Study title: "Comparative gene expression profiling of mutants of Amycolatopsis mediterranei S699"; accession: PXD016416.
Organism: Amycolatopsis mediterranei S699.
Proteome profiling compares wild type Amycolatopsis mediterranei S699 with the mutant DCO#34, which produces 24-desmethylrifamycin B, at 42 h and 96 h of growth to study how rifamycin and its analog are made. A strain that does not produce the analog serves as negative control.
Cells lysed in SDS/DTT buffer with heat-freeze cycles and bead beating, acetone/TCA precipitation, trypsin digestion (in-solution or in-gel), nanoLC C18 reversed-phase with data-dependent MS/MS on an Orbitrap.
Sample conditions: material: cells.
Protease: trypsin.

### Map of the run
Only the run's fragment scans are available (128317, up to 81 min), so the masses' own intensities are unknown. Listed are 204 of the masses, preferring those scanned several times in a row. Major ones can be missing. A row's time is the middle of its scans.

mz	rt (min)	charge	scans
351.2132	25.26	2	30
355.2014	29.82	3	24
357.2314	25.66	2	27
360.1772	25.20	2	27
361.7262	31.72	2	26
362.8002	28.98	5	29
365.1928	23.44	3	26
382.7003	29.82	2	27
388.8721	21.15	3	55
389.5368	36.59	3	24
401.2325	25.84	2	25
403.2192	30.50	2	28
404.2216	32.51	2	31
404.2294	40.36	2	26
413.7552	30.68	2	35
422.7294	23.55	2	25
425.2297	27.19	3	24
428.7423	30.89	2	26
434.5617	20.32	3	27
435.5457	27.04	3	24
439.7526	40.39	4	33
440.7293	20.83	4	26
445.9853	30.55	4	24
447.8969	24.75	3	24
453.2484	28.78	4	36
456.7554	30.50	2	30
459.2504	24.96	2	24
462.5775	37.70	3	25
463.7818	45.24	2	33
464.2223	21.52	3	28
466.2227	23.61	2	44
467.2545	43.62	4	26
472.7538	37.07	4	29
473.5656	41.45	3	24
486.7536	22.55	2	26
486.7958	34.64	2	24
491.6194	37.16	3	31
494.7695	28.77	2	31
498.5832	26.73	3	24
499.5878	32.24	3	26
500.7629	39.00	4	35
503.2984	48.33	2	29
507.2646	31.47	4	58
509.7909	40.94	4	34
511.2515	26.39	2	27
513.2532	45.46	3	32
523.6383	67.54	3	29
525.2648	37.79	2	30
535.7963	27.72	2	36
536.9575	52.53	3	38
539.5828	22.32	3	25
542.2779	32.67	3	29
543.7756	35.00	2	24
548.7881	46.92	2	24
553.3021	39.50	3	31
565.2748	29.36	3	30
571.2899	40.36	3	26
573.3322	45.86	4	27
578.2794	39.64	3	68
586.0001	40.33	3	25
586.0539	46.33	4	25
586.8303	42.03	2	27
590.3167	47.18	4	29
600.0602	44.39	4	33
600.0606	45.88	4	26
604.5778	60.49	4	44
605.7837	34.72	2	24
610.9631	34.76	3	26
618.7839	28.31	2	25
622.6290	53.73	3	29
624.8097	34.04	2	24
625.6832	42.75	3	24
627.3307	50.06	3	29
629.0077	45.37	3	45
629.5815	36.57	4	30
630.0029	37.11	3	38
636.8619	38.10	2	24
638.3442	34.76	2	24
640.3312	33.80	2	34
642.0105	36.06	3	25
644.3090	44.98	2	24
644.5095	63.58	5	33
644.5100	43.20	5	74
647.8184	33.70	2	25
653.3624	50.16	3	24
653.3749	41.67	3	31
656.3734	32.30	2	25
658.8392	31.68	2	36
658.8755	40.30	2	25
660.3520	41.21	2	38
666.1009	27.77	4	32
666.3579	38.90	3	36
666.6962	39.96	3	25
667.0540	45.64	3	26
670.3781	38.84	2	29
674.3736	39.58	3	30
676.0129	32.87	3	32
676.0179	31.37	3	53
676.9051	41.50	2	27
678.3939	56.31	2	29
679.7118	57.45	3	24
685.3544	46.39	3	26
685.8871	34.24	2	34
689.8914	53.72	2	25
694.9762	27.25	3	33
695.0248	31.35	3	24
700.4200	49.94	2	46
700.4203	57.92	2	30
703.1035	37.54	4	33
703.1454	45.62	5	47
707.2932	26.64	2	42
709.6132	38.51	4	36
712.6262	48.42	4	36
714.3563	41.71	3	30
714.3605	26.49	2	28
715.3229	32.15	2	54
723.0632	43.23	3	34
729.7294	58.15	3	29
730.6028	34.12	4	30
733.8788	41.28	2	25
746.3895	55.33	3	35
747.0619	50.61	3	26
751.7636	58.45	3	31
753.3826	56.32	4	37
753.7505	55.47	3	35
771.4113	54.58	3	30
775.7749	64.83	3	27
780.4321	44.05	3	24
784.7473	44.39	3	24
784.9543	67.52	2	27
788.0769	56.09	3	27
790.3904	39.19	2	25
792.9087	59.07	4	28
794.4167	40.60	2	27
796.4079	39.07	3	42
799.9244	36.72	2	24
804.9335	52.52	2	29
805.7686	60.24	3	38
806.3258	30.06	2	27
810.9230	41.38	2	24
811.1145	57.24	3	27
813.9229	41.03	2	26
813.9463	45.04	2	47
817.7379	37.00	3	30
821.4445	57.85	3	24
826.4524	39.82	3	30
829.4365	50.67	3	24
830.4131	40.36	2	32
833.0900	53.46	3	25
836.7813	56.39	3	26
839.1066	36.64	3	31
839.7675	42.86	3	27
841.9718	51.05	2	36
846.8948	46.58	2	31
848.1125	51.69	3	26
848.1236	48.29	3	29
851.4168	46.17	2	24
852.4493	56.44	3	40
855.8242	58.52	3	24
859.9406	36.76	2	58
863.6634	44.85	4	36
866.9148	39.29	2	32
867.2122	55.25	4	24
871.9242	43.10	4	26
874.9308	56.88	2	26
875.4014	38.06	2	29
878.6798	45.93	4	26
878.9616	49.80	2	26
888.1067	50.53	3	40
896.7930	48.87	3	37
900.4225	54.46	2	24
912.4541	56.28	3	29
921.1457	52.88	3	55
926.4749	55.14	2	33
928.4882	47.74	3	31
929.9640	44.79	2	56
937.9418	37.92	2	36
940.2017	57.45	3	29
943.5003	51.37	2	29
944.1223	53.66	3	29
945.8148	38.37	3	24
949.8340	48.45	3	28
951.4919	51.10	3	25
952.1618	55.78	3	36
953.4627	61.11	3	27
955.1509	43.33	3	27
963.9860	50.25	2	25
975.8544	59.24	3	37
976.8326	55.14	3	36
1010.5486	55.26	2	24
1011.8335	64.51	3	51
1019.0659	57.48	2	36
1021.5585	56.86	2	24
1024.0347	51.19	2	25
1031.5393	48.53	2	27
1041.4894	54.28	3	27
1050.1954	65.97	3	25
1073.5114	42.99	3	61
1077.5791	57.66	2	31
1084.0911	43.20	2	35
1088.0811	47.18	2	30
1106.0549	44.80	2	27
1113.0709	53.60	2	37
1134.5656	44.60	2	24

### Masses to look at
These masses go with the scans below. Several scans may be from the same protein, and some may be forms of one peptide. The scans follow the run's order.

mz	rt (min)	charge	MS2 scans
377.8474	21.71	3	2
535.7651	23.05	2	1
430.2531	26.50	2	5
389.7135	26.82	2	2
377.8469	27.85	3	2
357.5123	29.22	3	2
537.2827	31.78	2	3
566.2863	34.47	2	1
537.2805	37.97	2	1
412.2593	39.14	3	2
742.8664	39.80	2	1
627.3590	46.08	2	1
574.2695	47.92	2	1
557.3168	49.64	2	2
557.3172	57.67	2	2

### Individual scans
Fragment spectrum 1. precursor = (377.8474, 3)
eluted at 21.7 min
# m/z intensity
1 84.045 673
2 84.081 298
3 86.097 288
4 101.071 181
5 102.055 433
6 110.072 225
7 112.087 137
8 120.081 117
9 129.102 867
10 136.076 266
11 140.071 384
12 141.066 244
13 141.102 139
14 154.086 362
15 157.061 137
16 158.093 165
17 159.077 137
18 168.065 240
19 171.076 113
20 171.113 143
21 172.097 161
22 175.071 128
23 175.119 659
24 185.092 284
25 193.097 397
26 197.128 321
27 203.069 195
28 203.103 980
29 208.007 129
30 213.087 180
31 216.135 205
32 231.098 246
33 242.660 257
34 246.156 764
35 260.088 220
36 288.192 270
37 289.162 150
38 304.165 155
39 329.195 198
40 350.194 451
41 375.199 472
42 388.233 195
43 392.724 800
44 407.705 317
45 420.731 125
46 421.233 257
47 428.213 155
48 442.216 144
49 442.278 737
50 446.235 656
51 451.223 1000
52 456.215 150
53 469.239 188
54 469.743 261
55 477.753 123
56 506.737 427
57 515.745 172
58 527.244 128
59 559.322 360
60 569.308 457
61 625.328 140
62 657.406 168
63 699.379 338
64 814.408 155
Fragment annotation:
y7²⁺	451.223
a2	203.103
immonium E-H2O	84.045
y1	175.119
y5²⁺	350.194
immonium E	102.055
y8-H2O²⁺	506.737
y5	699.379
y6²⁺	407.705
immonium L/I	86.097
b2	231.098
immonium Q	101.071
b2-H2O	213.087
y8²⁺	515.745
y1-NH3	158.093
y6	814.408
internal QLE(cam)	428.213
y7-H2O²⁺	442.216
immonium R-NH3	112.087
Sequence: TESDPQLE(cam)R
Chance of being right: 45%
Source protein: DUF2786 domain-containing protein (RAM_42485, A0A9R0UDH4), if the peptide is right

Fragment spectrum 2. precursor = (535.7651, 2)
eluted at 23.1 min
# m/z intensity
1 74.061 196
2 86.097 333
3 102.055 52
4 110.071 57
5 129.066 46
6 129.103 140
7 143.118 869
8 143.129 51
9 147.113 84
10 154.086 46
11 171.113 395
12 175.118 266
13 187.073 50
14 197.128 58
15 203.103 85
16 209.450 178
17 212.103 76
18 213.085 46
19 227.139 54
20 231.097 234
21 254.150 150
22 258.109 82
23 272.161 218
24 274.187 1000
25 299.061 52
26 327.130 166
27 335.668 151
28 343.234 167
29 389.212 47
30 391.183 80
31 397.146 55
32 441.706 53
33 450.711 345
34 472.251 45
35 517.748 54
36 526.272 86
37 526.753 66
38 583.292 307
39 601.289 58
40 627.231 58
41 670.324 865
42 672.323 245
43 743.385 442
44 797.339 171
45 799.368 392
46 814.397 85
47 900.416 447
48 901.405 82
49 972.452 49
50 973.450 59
Fragment annotation:
y2	274.187
a2	143.118
y6	670.324
y8	900.416
b2	171.113
y7	799.368
y8²⁺	450.711
immonium L/I	86.097
y5	583.292
y1	175.118
internal TE	231.097
b3	272.161
immonium T	74.061
b8	797.339
y6²⁺	335.668
b3-H2O	254.150
y4	526.272
internal TE-CO	203.103
y7-H2O²⁺	391.183
precursor-H2O²⁺	526.753
immonium H	110.071
internal SGHD	397.146
y8-H2O²⁺	441.706
immonium E	102.055
y3	389.212
internal TE-H2O	213.085
Sequence: GLTESGHDVR
Chance of being right: 99%
Source protein: Coenzyme A biosynthesis bifunctional protein CoaBC (coaBC, A0A9R0U847)

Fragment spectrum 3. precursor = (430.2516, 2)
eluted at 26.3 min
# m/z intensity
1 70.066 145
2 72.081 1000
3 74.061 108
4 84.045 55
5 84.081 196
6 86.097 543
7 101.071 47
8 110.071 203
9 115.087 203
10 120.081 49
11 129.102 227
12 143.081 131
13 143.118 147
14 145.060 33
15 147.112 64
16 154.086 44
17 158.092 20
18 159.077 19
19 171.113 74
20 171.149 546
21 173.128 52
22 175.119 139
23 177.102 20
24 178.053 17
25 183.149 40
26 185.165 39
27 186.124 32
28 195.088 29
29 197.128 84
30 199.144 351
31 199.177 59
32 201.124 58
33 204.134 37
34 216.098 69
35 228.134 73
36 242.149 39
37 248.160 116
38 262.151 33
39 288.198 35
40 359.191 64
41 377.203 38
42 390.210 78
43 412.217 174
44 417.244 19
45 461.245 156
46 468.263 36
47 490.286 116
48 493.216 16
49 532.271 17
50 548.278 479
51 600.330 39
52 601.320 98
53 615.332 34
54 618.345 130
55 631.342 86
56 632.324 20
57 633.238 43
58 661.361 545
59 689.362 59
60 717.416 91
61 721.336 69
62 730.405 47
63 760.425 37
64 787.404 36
Fragment annotation:
immonium V	72.081
a2	171.149
y7	661.361
immonium L/I	86.097
y6	548.278
b2	199.144
y5	461.245
y1	175.119
immonium T	74.061
y4	390.210
internal SAG	216.098
internal IS	201.124
internal IS-CO	173.128
y8	760.425
y1-NH3	158.092
internal SA	159.077
Sequence: VVISAGGTR
Chance of being right: 90%
Source protein: Coenzyme A biosynthesis bifunctional protein CoaBC (coaBC, A0A9R0U847)
Looks chimeric with: AAVQIETK (2+, m/z 430.25): b2 143.081, y1 147.112, b3 242.149, y2 248.160, y3 377.203, y4 490.286, y5 618.345, y6 717.416

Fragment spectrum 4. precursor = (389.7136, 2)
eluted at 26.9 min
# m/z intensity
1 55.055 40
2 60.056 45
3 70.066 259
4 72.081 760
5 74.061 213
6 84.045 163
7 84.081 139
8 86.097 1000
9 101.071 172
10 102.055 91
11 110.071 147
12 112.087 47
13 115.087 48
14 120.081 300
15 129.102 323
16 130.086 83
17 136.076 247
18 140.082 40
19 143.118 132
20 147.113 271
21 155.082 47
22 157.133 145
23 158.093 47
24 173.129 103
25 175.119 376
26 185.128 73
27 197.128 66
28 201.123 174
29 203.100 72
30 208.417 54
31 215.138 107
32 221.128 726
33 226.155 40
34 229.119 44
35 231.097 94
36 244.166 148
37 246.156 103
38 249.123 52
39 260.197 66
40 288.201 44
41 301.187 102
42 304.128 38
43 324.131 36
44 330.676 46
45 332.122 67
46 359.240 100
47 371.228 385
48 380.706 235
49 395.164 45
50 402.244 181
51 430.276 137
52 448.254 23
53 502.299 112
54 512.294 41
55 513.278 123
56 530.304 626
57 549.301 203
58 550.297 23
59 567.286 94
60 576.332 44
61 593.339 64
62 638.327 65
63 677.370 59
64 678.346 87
Fragment annotation:
immonium L/I	86.097
y1	175.119
immonium Y	136.076
precursor-H2O²⁺	380.706
a1	101.071
immonium Q-NH3	84.045
y4	430.276
y2	246.156
y3	359.240
b3-NH3	332.122
y5	593.339
a2	158.093
immonium R-NH3	112.087
Sequence: QGYALAR
Chance of being right: 95%
Source protein: Coenzyme A biosynthesis bifunctional protein CoaBC (coaBC, A0A9R0U847)
Looks chimeric with: VETFGPK (2+, m/z 389.21): y1 147.113, b2 229.119, y2 244.166, y3 301.187, y4 448.254, y5 549.301, y6 678.346

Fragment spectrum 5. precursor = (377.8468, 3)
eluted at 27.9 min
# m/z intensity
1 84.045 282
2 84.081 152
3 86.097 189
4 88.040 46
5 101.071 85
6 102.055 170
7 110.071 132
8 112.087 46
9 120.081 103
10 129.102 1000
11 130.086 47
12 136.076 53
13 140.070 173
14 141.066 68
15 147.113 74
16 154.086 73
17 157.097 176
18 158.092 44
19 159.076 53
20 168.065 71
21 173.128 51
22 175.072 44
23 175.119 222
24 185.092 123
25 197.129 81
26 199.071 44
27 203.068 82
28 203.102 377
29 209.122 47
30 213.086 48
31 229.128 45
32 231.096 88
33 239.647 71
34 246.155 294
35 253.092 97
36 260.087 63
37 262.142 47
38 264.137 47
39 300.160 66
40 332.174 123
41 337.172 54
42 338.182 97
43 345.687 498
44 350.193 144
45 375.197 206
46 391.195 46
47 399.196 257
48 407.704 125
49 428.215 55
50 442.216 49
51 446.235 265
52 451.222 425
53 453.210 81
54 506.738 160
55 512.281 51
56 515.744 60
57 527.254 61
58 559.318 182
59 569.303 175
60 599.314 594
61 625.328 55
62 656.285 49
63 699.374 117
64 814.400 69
Fragment annotation:
y7²⁺	451.222
a2	203.102
immonium E-H2O	84.045
y6-NH3²⁺	399.196
y1	175.119
immonium L/I	86.097
immonium E	102.055
y8-H2O²⁺	506.738
y5²⁺	350.193
y6²⁺	407.704
y5	699.374
b2	231.096
immonium Q	101.071
y6	814.400
y8²⁺	515.744
internal QLE(cam)	428.215
y7-H2O²⁺	442.216
b2-H2O	213.086
immonium R-NH3	112.087
immonium D	88.040
y3-NH3²⁺	229.128
y1-NH3	158.092
Sequence: TESDPQLE(cam)R
Chance of being right: 65%
Source protein: DUF2786 domain-containing protein (RAM_42485, A0A9R0UDH4), if the peptide is right

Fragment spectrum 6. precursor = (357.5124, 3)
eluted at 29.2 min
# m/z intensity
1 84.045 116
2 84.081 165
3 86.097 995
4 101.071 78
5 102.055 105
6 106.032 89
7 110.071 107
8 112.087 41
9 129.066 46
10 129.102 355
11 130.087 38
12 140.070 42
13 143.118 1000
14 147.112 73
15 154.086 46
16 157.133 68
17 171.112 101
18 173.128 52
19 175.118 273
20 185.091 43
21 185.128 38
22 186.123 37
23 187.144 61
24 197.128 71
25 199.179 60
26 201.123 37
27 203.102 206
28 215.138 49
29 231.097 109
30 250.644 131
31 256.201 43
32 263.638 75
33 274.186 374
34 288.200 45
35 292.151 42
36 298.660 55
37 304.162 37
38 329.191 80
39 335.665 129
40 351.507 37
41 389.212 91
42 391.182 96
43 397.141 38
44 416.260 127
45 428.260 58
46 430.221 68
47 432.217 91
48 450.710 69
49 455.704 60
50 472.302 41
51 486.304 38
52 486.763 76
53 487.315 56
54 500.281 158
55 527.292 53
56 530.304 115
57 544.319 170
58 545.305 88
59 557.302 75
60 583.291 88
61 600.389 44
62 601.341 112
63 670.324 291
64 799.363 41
The same neutral mass as scan 2, at another charge, but 6 min later. Recurring here: that scan's y1, y2, y3, y5, y6, y6²⁺, y7 and y8²⁺.
Fragment annotation:
a2	143.118
immonium L/I	86.097
y2	274.186
y6	670.324
y1	175.118
internal TE-CO	203.102
y6²⁺	335.665
immonium E-H2O	84.045
internal TE	231.097
immonium H	110.071
immonium E	102.055
b2	171.112
y7-H2O²⁺	391.182
y3	389.212
y5	583.291
y4²⁺	263.638
internal LT-H2O	197.128
y8²⁺	450.710
internal LT-CO	187.144
internal LT	215.138
y5²⁺	292.151
immonium R-NH3	112.087
y7	799.363
internal SGHD	397.141
precursor-H2O³⁺	351.507
Sequence: GLTESGHDVR
Chance of being right: 99%
Source protein: Coenzyme A biosynthesis bifunctional protein CoaBC (coaBC, A0A9R0U847)

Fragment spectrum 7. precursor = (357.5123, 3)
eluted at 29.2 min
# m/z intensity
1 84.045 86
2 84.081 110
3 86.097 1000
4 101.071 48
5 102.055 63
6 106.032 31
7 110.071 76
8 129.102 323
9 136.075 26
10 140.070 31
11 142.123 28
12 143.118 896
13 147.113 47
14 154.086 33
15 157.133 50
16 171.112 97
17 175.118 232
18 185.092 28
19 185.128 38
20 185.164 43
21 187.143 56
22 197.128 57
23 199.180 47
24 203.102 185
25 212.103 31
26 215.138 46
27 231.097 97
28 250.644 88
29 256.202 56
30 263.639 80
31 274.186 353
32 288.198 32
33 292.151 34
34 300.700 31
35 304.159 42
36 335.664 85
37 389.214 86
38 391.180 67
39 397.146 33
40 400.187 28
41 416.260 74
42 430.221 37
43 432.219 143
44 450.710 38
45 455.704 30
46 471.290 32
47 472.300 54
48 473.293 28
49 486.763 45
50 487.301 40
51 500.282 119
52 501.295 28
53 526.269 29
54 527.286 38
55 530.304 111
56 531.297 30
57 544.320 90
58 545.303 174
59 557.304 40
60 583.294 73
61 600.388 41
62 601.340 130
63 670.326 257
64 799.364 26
Same precursor as scan 6 and at about the same time. Recurring here: scan 6's y3, y4²⁺, y5, y5²⁺, y6, y6²⁺, y7 and y8²⁺.
Fragment annotation:
immonium L/I	86.097
a2	143.118
y2	274.186
y6	670.326
y1	175.118
internal TE-CO	203.102
b2	171.112
internal TE	231.097
y3	389.214
immonium E-H2O	84.045
y6²⁺	335.664
y4²⁺	263.639
immonium H	110.071
y5	583.294
y7-H2O²⁺	391.180
immonium E	102.055
internal LT-H2O	197.128
internal LT-CO	187.143
internal LT	215.138
y8²⁺	450.710
y5²⁺	292.151
internal SGHD	397.146
y4	526.269
y7²⁺	400.187
y7	799.364
Sequence: GLTESGHDVR
Chance of being right: 99%
Source protein: Coenzyme A biosynthesis bifunctional protein CoaBC (coaBC, A0A9R0U847)

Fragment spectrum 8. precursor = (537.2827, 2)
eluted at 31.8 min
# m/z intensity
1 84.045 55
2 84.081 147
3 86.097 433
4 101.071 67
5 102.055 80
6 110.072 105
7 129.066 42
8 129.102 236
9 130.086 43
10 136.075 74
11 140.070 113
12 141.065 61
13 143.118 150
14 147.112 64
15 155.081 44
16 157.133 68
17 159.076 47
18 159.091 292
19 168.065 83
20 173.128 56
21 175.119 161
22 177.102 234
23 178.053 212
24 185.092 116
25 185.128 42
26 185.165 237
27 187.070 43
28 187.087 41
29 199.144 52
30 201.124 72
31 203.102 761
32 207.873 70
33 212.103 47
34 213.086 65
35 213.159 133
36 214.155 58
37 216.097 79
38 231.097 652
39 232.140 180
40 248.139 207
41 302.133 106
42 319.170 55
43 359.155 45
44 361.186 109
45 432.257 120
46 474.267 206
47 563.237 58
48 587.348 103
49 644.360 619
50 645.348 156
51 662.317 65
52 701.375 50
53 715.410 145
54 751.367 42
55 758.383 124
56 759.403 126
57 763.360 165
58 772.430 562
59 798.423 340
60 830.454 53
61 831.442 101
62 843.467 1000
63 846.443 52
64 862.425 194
Fragment annotation:
y9	843.467
a2	203.102
b2	231.097
y8	772.430
immonium L/I	86.097
y4	474.267
y2	232.140
y1	175.119
y7	715.410
y3	361.186
b3	302.133
y5	587.348
immonium E	102.055
internal AG-CO	101.071
b2-H2O	213.086
immonium E-H2O	84.045
internal EG-CO	159.076
b4	359.155
internal EG	187.070
internal AG	129.066
Sequence: TEAGAGLIEGR
Chance of being right: 99%
Source protein: DUF433 domain-containing protein (RAM_09235, A0A9R0NTG0)
Looks chimeric with: LVVTVEDSGR (2+, m/z 537.79): b2 213.159, y3 319.170, y5 563.237, y7 763.360, y8 862.425

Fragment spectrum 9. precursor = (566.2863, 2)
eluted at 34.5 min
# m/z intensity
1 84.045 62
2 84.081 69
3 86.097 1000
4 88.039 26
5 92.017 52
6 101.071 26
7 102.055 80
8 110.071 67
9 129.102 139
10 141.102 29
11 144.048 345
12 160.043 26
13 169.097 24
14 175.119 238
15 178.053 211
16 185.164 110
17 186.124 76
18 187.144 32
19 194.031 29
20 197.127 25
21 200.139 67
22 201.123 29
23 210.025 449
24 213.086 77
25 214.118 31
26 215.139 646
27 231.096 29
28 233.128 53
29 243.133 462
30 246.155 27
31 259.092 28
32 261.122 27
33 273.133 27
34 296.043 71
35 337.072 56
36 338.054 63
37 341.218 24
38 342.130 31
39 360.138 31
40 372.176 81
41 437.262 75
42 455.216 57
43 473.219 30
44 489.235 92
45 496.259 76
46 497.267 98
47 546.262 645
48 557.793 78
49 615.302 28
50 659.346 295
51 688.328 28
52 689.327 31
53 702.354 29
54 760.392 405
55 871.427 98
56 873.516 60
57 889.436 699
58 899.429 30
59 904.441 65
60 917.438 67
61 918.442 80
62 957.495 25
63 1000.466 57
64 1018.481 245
Fragment annotation:
immonium L/I	86.097
y8	889.436
a2	215.139
b2	243.133
y7	760.392
y9	1018.481
y1	175.119
y8-H2O	871.427
b3	372.176
immonium E	102.055
immonium E-H2O	84.045
y9-H2O	1000.466
internal EE-CO	231.096
internal EE	259.092
y2	246.155
immonium Q	101.071
Sequence: LEESQAEVAR
Chance of being right: 99%
Source protein: Oxygen sensor histidine kinase NreB (RAM_43410, A0A9R0P6G0)

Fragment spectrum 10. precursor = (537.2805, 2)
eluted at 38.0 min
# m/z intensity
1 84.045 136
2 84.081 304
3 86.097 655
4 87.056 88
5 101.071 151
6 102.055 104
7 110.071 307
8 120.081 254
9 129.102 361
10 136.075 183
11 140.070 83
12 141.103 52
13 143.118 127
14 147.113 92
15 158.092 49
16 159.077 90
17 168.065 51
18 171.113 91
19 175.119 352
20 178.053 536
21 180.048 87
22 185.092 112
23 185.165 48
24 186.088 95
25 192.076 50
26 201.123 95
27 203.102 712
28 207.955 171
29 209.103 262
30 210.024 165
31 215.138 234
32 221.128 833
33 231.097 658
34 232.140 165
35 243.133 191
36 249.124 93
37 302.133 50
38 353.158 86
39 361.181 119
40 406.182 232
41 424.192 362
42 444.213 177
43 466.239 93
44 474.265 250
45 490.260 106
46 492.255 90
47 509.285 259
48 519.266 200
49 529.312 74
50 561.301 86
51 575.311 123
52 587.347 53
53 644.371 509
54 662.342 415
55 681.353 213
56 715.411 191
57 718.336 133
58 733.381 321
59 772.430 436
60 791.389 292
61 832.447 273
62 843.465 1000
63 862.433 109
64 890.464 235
Same precursor as scan 8, but 6 min later. Shared peaks include scan 8's y1, y2, y3, y4, y5, y7, y8 and y9.
Fragment annotation:
y9	843.465
a2	203.102
b2	231.097
immonium L/I	86.097
y6	644.371
y8	772.430
y1	175.119
y4	474.265
y7	715.411
y2	232.140
immonium E-H2O	84.045
y3	361.181
immonium E	102.055
internal GAG	186.088
y5	587.347
b3	302.133
y1-NH3	158.092
Sequence: TEAGAGLIEGR
Chance of being right: 90%
Source protein: DUF433 domain-containing protein (RAM_09235, A0A9R0NTG0)
Looks chimeric with: EIVASGELTR (2+, m/z 537.79): b2 243.133, y5 575.311, y6 662.342, y7 733.381, y8 832.447

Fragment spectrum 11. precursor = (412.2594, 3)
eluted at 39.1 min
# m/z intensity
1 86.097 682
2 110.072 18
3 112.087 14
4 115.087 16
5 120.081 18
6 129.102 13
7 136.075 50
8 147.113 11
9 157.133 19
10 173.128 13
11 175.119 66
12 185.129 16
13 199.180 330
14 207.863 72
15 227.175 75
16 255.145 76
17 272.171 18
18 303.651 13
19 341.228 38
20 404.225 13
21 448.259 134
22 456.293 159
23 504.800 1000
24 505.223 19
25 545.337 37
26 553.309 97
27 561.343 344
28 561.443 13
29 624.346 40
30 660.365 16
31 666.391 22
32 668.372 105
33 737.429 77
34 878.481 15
Fragment annotation:
y9²⁺	504.800
immonium L/I	86.097
y10²⁺	561.343
a2	199.180
y4	456.293
y8²⁺	448.259
y6	668.372
y5-H2O	553.309
y2-NH3	255.145
b2	227.175
y1	175.119
internal LAR	341.228
internal LA-CO	157.133
y2	272.171
internal LA	185.129
y8-NH3	878.481
immonium R-NH3	112.087
y7-NH3²⁺	404.225
Sequence: LLLARPDALPR
Chance of being right: 99%
Source protein: Coenzyme A biosynthesis bifunctional protein CoaBC (coaBC, A0A9R0U847)

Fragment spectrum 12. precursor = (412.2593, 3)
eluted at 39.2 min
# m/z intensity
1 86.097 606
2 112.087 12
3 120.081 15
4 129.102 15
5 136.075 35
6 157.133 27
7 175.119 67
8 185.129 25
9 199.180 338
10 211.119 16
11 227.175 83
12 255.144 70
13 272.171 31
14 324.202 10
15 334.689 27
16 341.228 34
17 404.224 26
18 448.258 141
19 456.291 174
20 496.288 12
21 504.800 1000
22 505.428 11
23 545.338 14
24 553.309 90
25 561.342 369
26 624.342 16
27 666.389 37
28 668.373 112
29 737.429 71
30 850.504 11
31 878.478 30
Same precursor as scan 11 and at about the same time. Recurring here: scan 11's b2, y1, y2, y4, y6, y8²⁺, y9²⁺ and y10²⁺.
Fragment annotation:
y9²⁺	504.800
immonium L/I	86.097
y10²⁺	561.342
a2	199.180
y4	456.291
y8²⁺	448.258
y6	668.373
y5-H2O	553.309
b2	227.175
y2-NH3	255.144
y1	175.119
internal LAR	341.228
y2	272.171
y8-NH3	878.478
internal LA-CO	157.133
y6²⁺	334.689
y7-NH3²⁺	404.224
internal LA	185.129
immonium R-NH3	112.087
y9-NH3²⁺	496.288
b8	850.504
Sequence: LLLARPDALPR
Chance of being right: 99%
Source protein: Coenzyme A biosynthesis bifunctional protein CoaBC (coaBC, A0A9R0U847)

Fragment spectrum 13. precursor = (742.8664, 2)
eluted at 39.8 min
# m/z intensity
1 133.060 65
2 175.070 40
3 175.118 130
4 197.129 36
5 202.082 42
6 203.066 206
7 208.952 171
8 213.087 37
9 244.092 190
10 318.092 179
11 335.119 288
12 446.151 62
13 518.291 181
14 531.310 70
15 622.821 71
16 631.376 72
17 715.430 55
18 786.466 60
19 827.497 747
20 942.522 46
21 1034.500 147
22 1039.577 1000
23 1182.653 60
Fragment annotation:
y9	1039.577
y7	827.497
b2	203.066
internal DQ	244.092
y4	518.291
b3	318.092
y1	175.118
y5	631.376
b4	446.151
y8	942.522
a2	175.070
internal PD	213.087
internal PV	197.129
Sequence: SDDQPDPVITLER
Chance of being right: 99%
Source protein: Coenzyme A biosynthesis bifunctional protein CoaBC (coaBC, A0A9R0U847)

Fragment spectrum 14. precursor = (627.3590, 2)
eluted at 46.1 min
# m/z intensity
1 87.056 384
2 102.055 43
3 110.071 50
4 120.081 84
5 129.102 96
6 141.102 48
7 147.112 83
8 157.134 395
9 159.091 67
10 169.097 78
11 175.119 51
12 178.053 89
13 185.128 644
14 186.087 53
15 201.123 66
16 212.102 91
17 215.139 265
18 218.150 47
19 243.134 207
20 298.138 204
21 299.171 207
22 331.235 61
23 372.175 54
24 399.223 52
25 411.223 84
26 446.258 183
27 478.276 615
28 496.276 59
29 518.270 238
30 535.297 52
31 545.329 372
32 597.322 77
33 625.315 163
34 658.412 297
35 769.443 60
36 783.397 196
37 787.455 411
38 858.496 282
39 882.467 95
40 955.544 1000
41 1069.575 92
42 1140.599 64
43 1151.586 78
Fragment annotation:
y9	955.544
b2	185.128
y9²⁺	478.276
y7	787.455
a2	157.134
immonium N	87.056
y5	545.329
y6	658.412
y8	858.496
b3	299.171
internal PAE	298.138
y4	446.258
internal PAEIVD	625.315
y1-H2O	129.102
internal NP	212.102
internal PAEI	411.223
y1	147.112
internal PA	169.097
y2-NH3	201.123
y3	331.235
y7-H2O	769.443
internal AN	186.087
y10²⁺	535.297
internal VDLA	399.223
internal PA-CO	141.102
y2	218.150
immonium E	102.055
Sequence: LANPAEIVDLAK
Chance of being right: 99%
Source protein: Coenzyme A biosynthesis bifunctional protein CoaBC (coaBC, A0A9R0U847)
Looks chimeric with: LEEVWTTFTK (2+, m/z 627.32): b2 243.134, b3 372.175, y4 496.276, y5 597.322, y6 783.397, y7 882.467

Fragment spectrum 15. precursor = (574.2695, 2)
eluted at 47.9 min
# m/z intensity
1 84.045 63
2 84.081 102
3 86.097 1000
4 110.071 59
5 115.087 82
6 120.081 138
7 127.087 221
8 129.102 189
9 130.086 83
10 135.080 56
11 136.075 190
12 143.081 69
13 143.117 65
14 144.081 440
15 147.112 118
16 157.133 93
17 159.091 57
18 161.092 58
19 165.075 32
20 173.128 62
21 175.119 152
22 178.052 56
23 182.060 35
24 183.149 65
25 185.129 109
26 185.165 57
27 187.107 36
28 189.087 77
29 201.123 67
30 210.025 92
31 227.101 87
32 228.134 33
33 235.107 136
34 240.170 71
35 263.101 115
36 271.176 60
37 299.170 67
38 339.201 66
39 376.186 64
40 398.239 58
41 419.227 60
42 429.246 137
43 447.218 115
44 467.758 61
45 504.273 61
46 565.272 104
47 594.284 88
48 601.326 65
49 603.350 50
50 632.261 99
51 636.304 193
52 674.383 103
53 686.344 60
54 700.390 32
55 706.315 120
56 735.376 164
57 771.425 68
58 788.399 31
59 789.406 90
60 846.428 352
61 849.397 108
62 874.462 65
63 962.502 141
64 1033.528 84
Fragment annotation: nothing assigned
Sequence: unknown

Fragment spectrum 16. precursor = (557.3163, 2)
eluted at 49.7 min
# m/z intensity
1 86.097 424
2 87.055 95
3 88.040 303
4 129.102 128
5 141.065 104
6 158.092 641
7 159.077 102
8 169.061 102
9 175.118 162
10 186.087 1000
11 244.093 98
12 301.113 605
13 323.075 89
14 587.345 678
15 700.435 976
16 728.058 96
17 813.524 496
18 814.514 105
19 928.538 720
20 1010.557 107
Fragment annotation:
b2	186.087
y6	700.435
y8	928.538
y5	587.345
a2	158.092
b3	301.113
y7	813.524
immonium L/I	86.097
immonium D	88.040
y1	175.118
b2-NH3	169.061
a1	87.055
Sequence: NADILAELVR
Chance of being right: 99%
Source protein: Coenzyme A biosynthesis bifunctional protein CoaBC (coaBC, A0A9R0U847)

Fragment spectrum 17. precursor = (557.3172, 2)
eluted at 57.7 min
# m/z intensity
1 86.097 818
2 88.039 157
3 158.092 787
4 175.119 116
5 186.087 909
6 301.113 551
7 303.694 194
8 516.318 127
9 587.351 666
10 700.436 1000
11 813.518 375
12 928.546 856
The same precursor as scan 16, but 8 min later. Shared peaks include that scan's b2, b3, y1, y5, y6, y7 and y8.
Fragment annotation:
y6	700.436
b2	186.087
y8	928.546
immonium L/I	86.097
a2	158.092
y5	587.351
b3	301.113
y7	813.518
immonium D	88.039
y4	516.318
y1	175.119
Sequence: NADILAELVR
Chance of being right: 99%
Source protein: Coenzyme A biosynthesis bifunctional protein CoaBC (coaBC, A0A9R0U847)

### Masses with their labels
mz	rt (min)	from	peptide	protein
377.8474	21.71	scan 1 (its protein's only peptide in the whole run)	TESDPQLE(cam)R (only a guess)	DUF2786 domain-containing protein (A0A9R0UDH4), if the peptide is right (rests on one peptide)
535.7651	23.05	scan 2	GLTESGHDVR	coaBC
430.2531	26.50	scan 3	VVISAGGTR	coaBC
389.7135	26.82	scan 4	QGYALAR	coaBC
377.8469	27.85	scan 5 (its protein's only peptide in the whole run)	TESDPQLE(cam)R (uncertain)	DUF2786 domain-containing protein (A0A9R0UDH4), if the peptide is right (rests on one peptide)
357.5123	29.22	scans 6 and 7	GLTESGHDVR	coaBC
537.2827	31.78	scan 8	TEAGAGLIEGR	DUF433 domain-containing protein (A0A9R0NTG0)
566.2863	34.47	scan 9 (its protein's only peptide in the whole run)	LEESQAEVAR	Oxygen sensor histidine kinase NreB (A0A9R0P6G0) (rests on one peptide)
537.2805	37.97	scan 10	TEAGAGLIEGR	DUF433 domain-containing protein (A0A9R0NTG0)
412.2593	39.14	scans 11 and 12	LLLARPDALPR	coaBC
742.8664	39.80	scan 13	SDDQPDPVITLER	coaBC
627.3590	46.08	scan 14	LANPAEIVDLAK	coaBC
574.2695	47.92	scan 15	unassigned	-
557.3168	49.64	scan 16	NADILAELVR	coaBC
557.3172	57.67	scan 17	NADILAELVR	coaBC

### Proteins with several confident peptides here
- Scans 2, 3, 4, 6, 7, 11, 12, 13, 14, 16 and 17: 7 peptides of Coenzyme A biosynthesis bifunctional protein CoaBC (coaBC, A0A9R0U847). These scans cover residues 16-25, 153-175, 182-190, 207-213 and 285-307 of its 397 residues.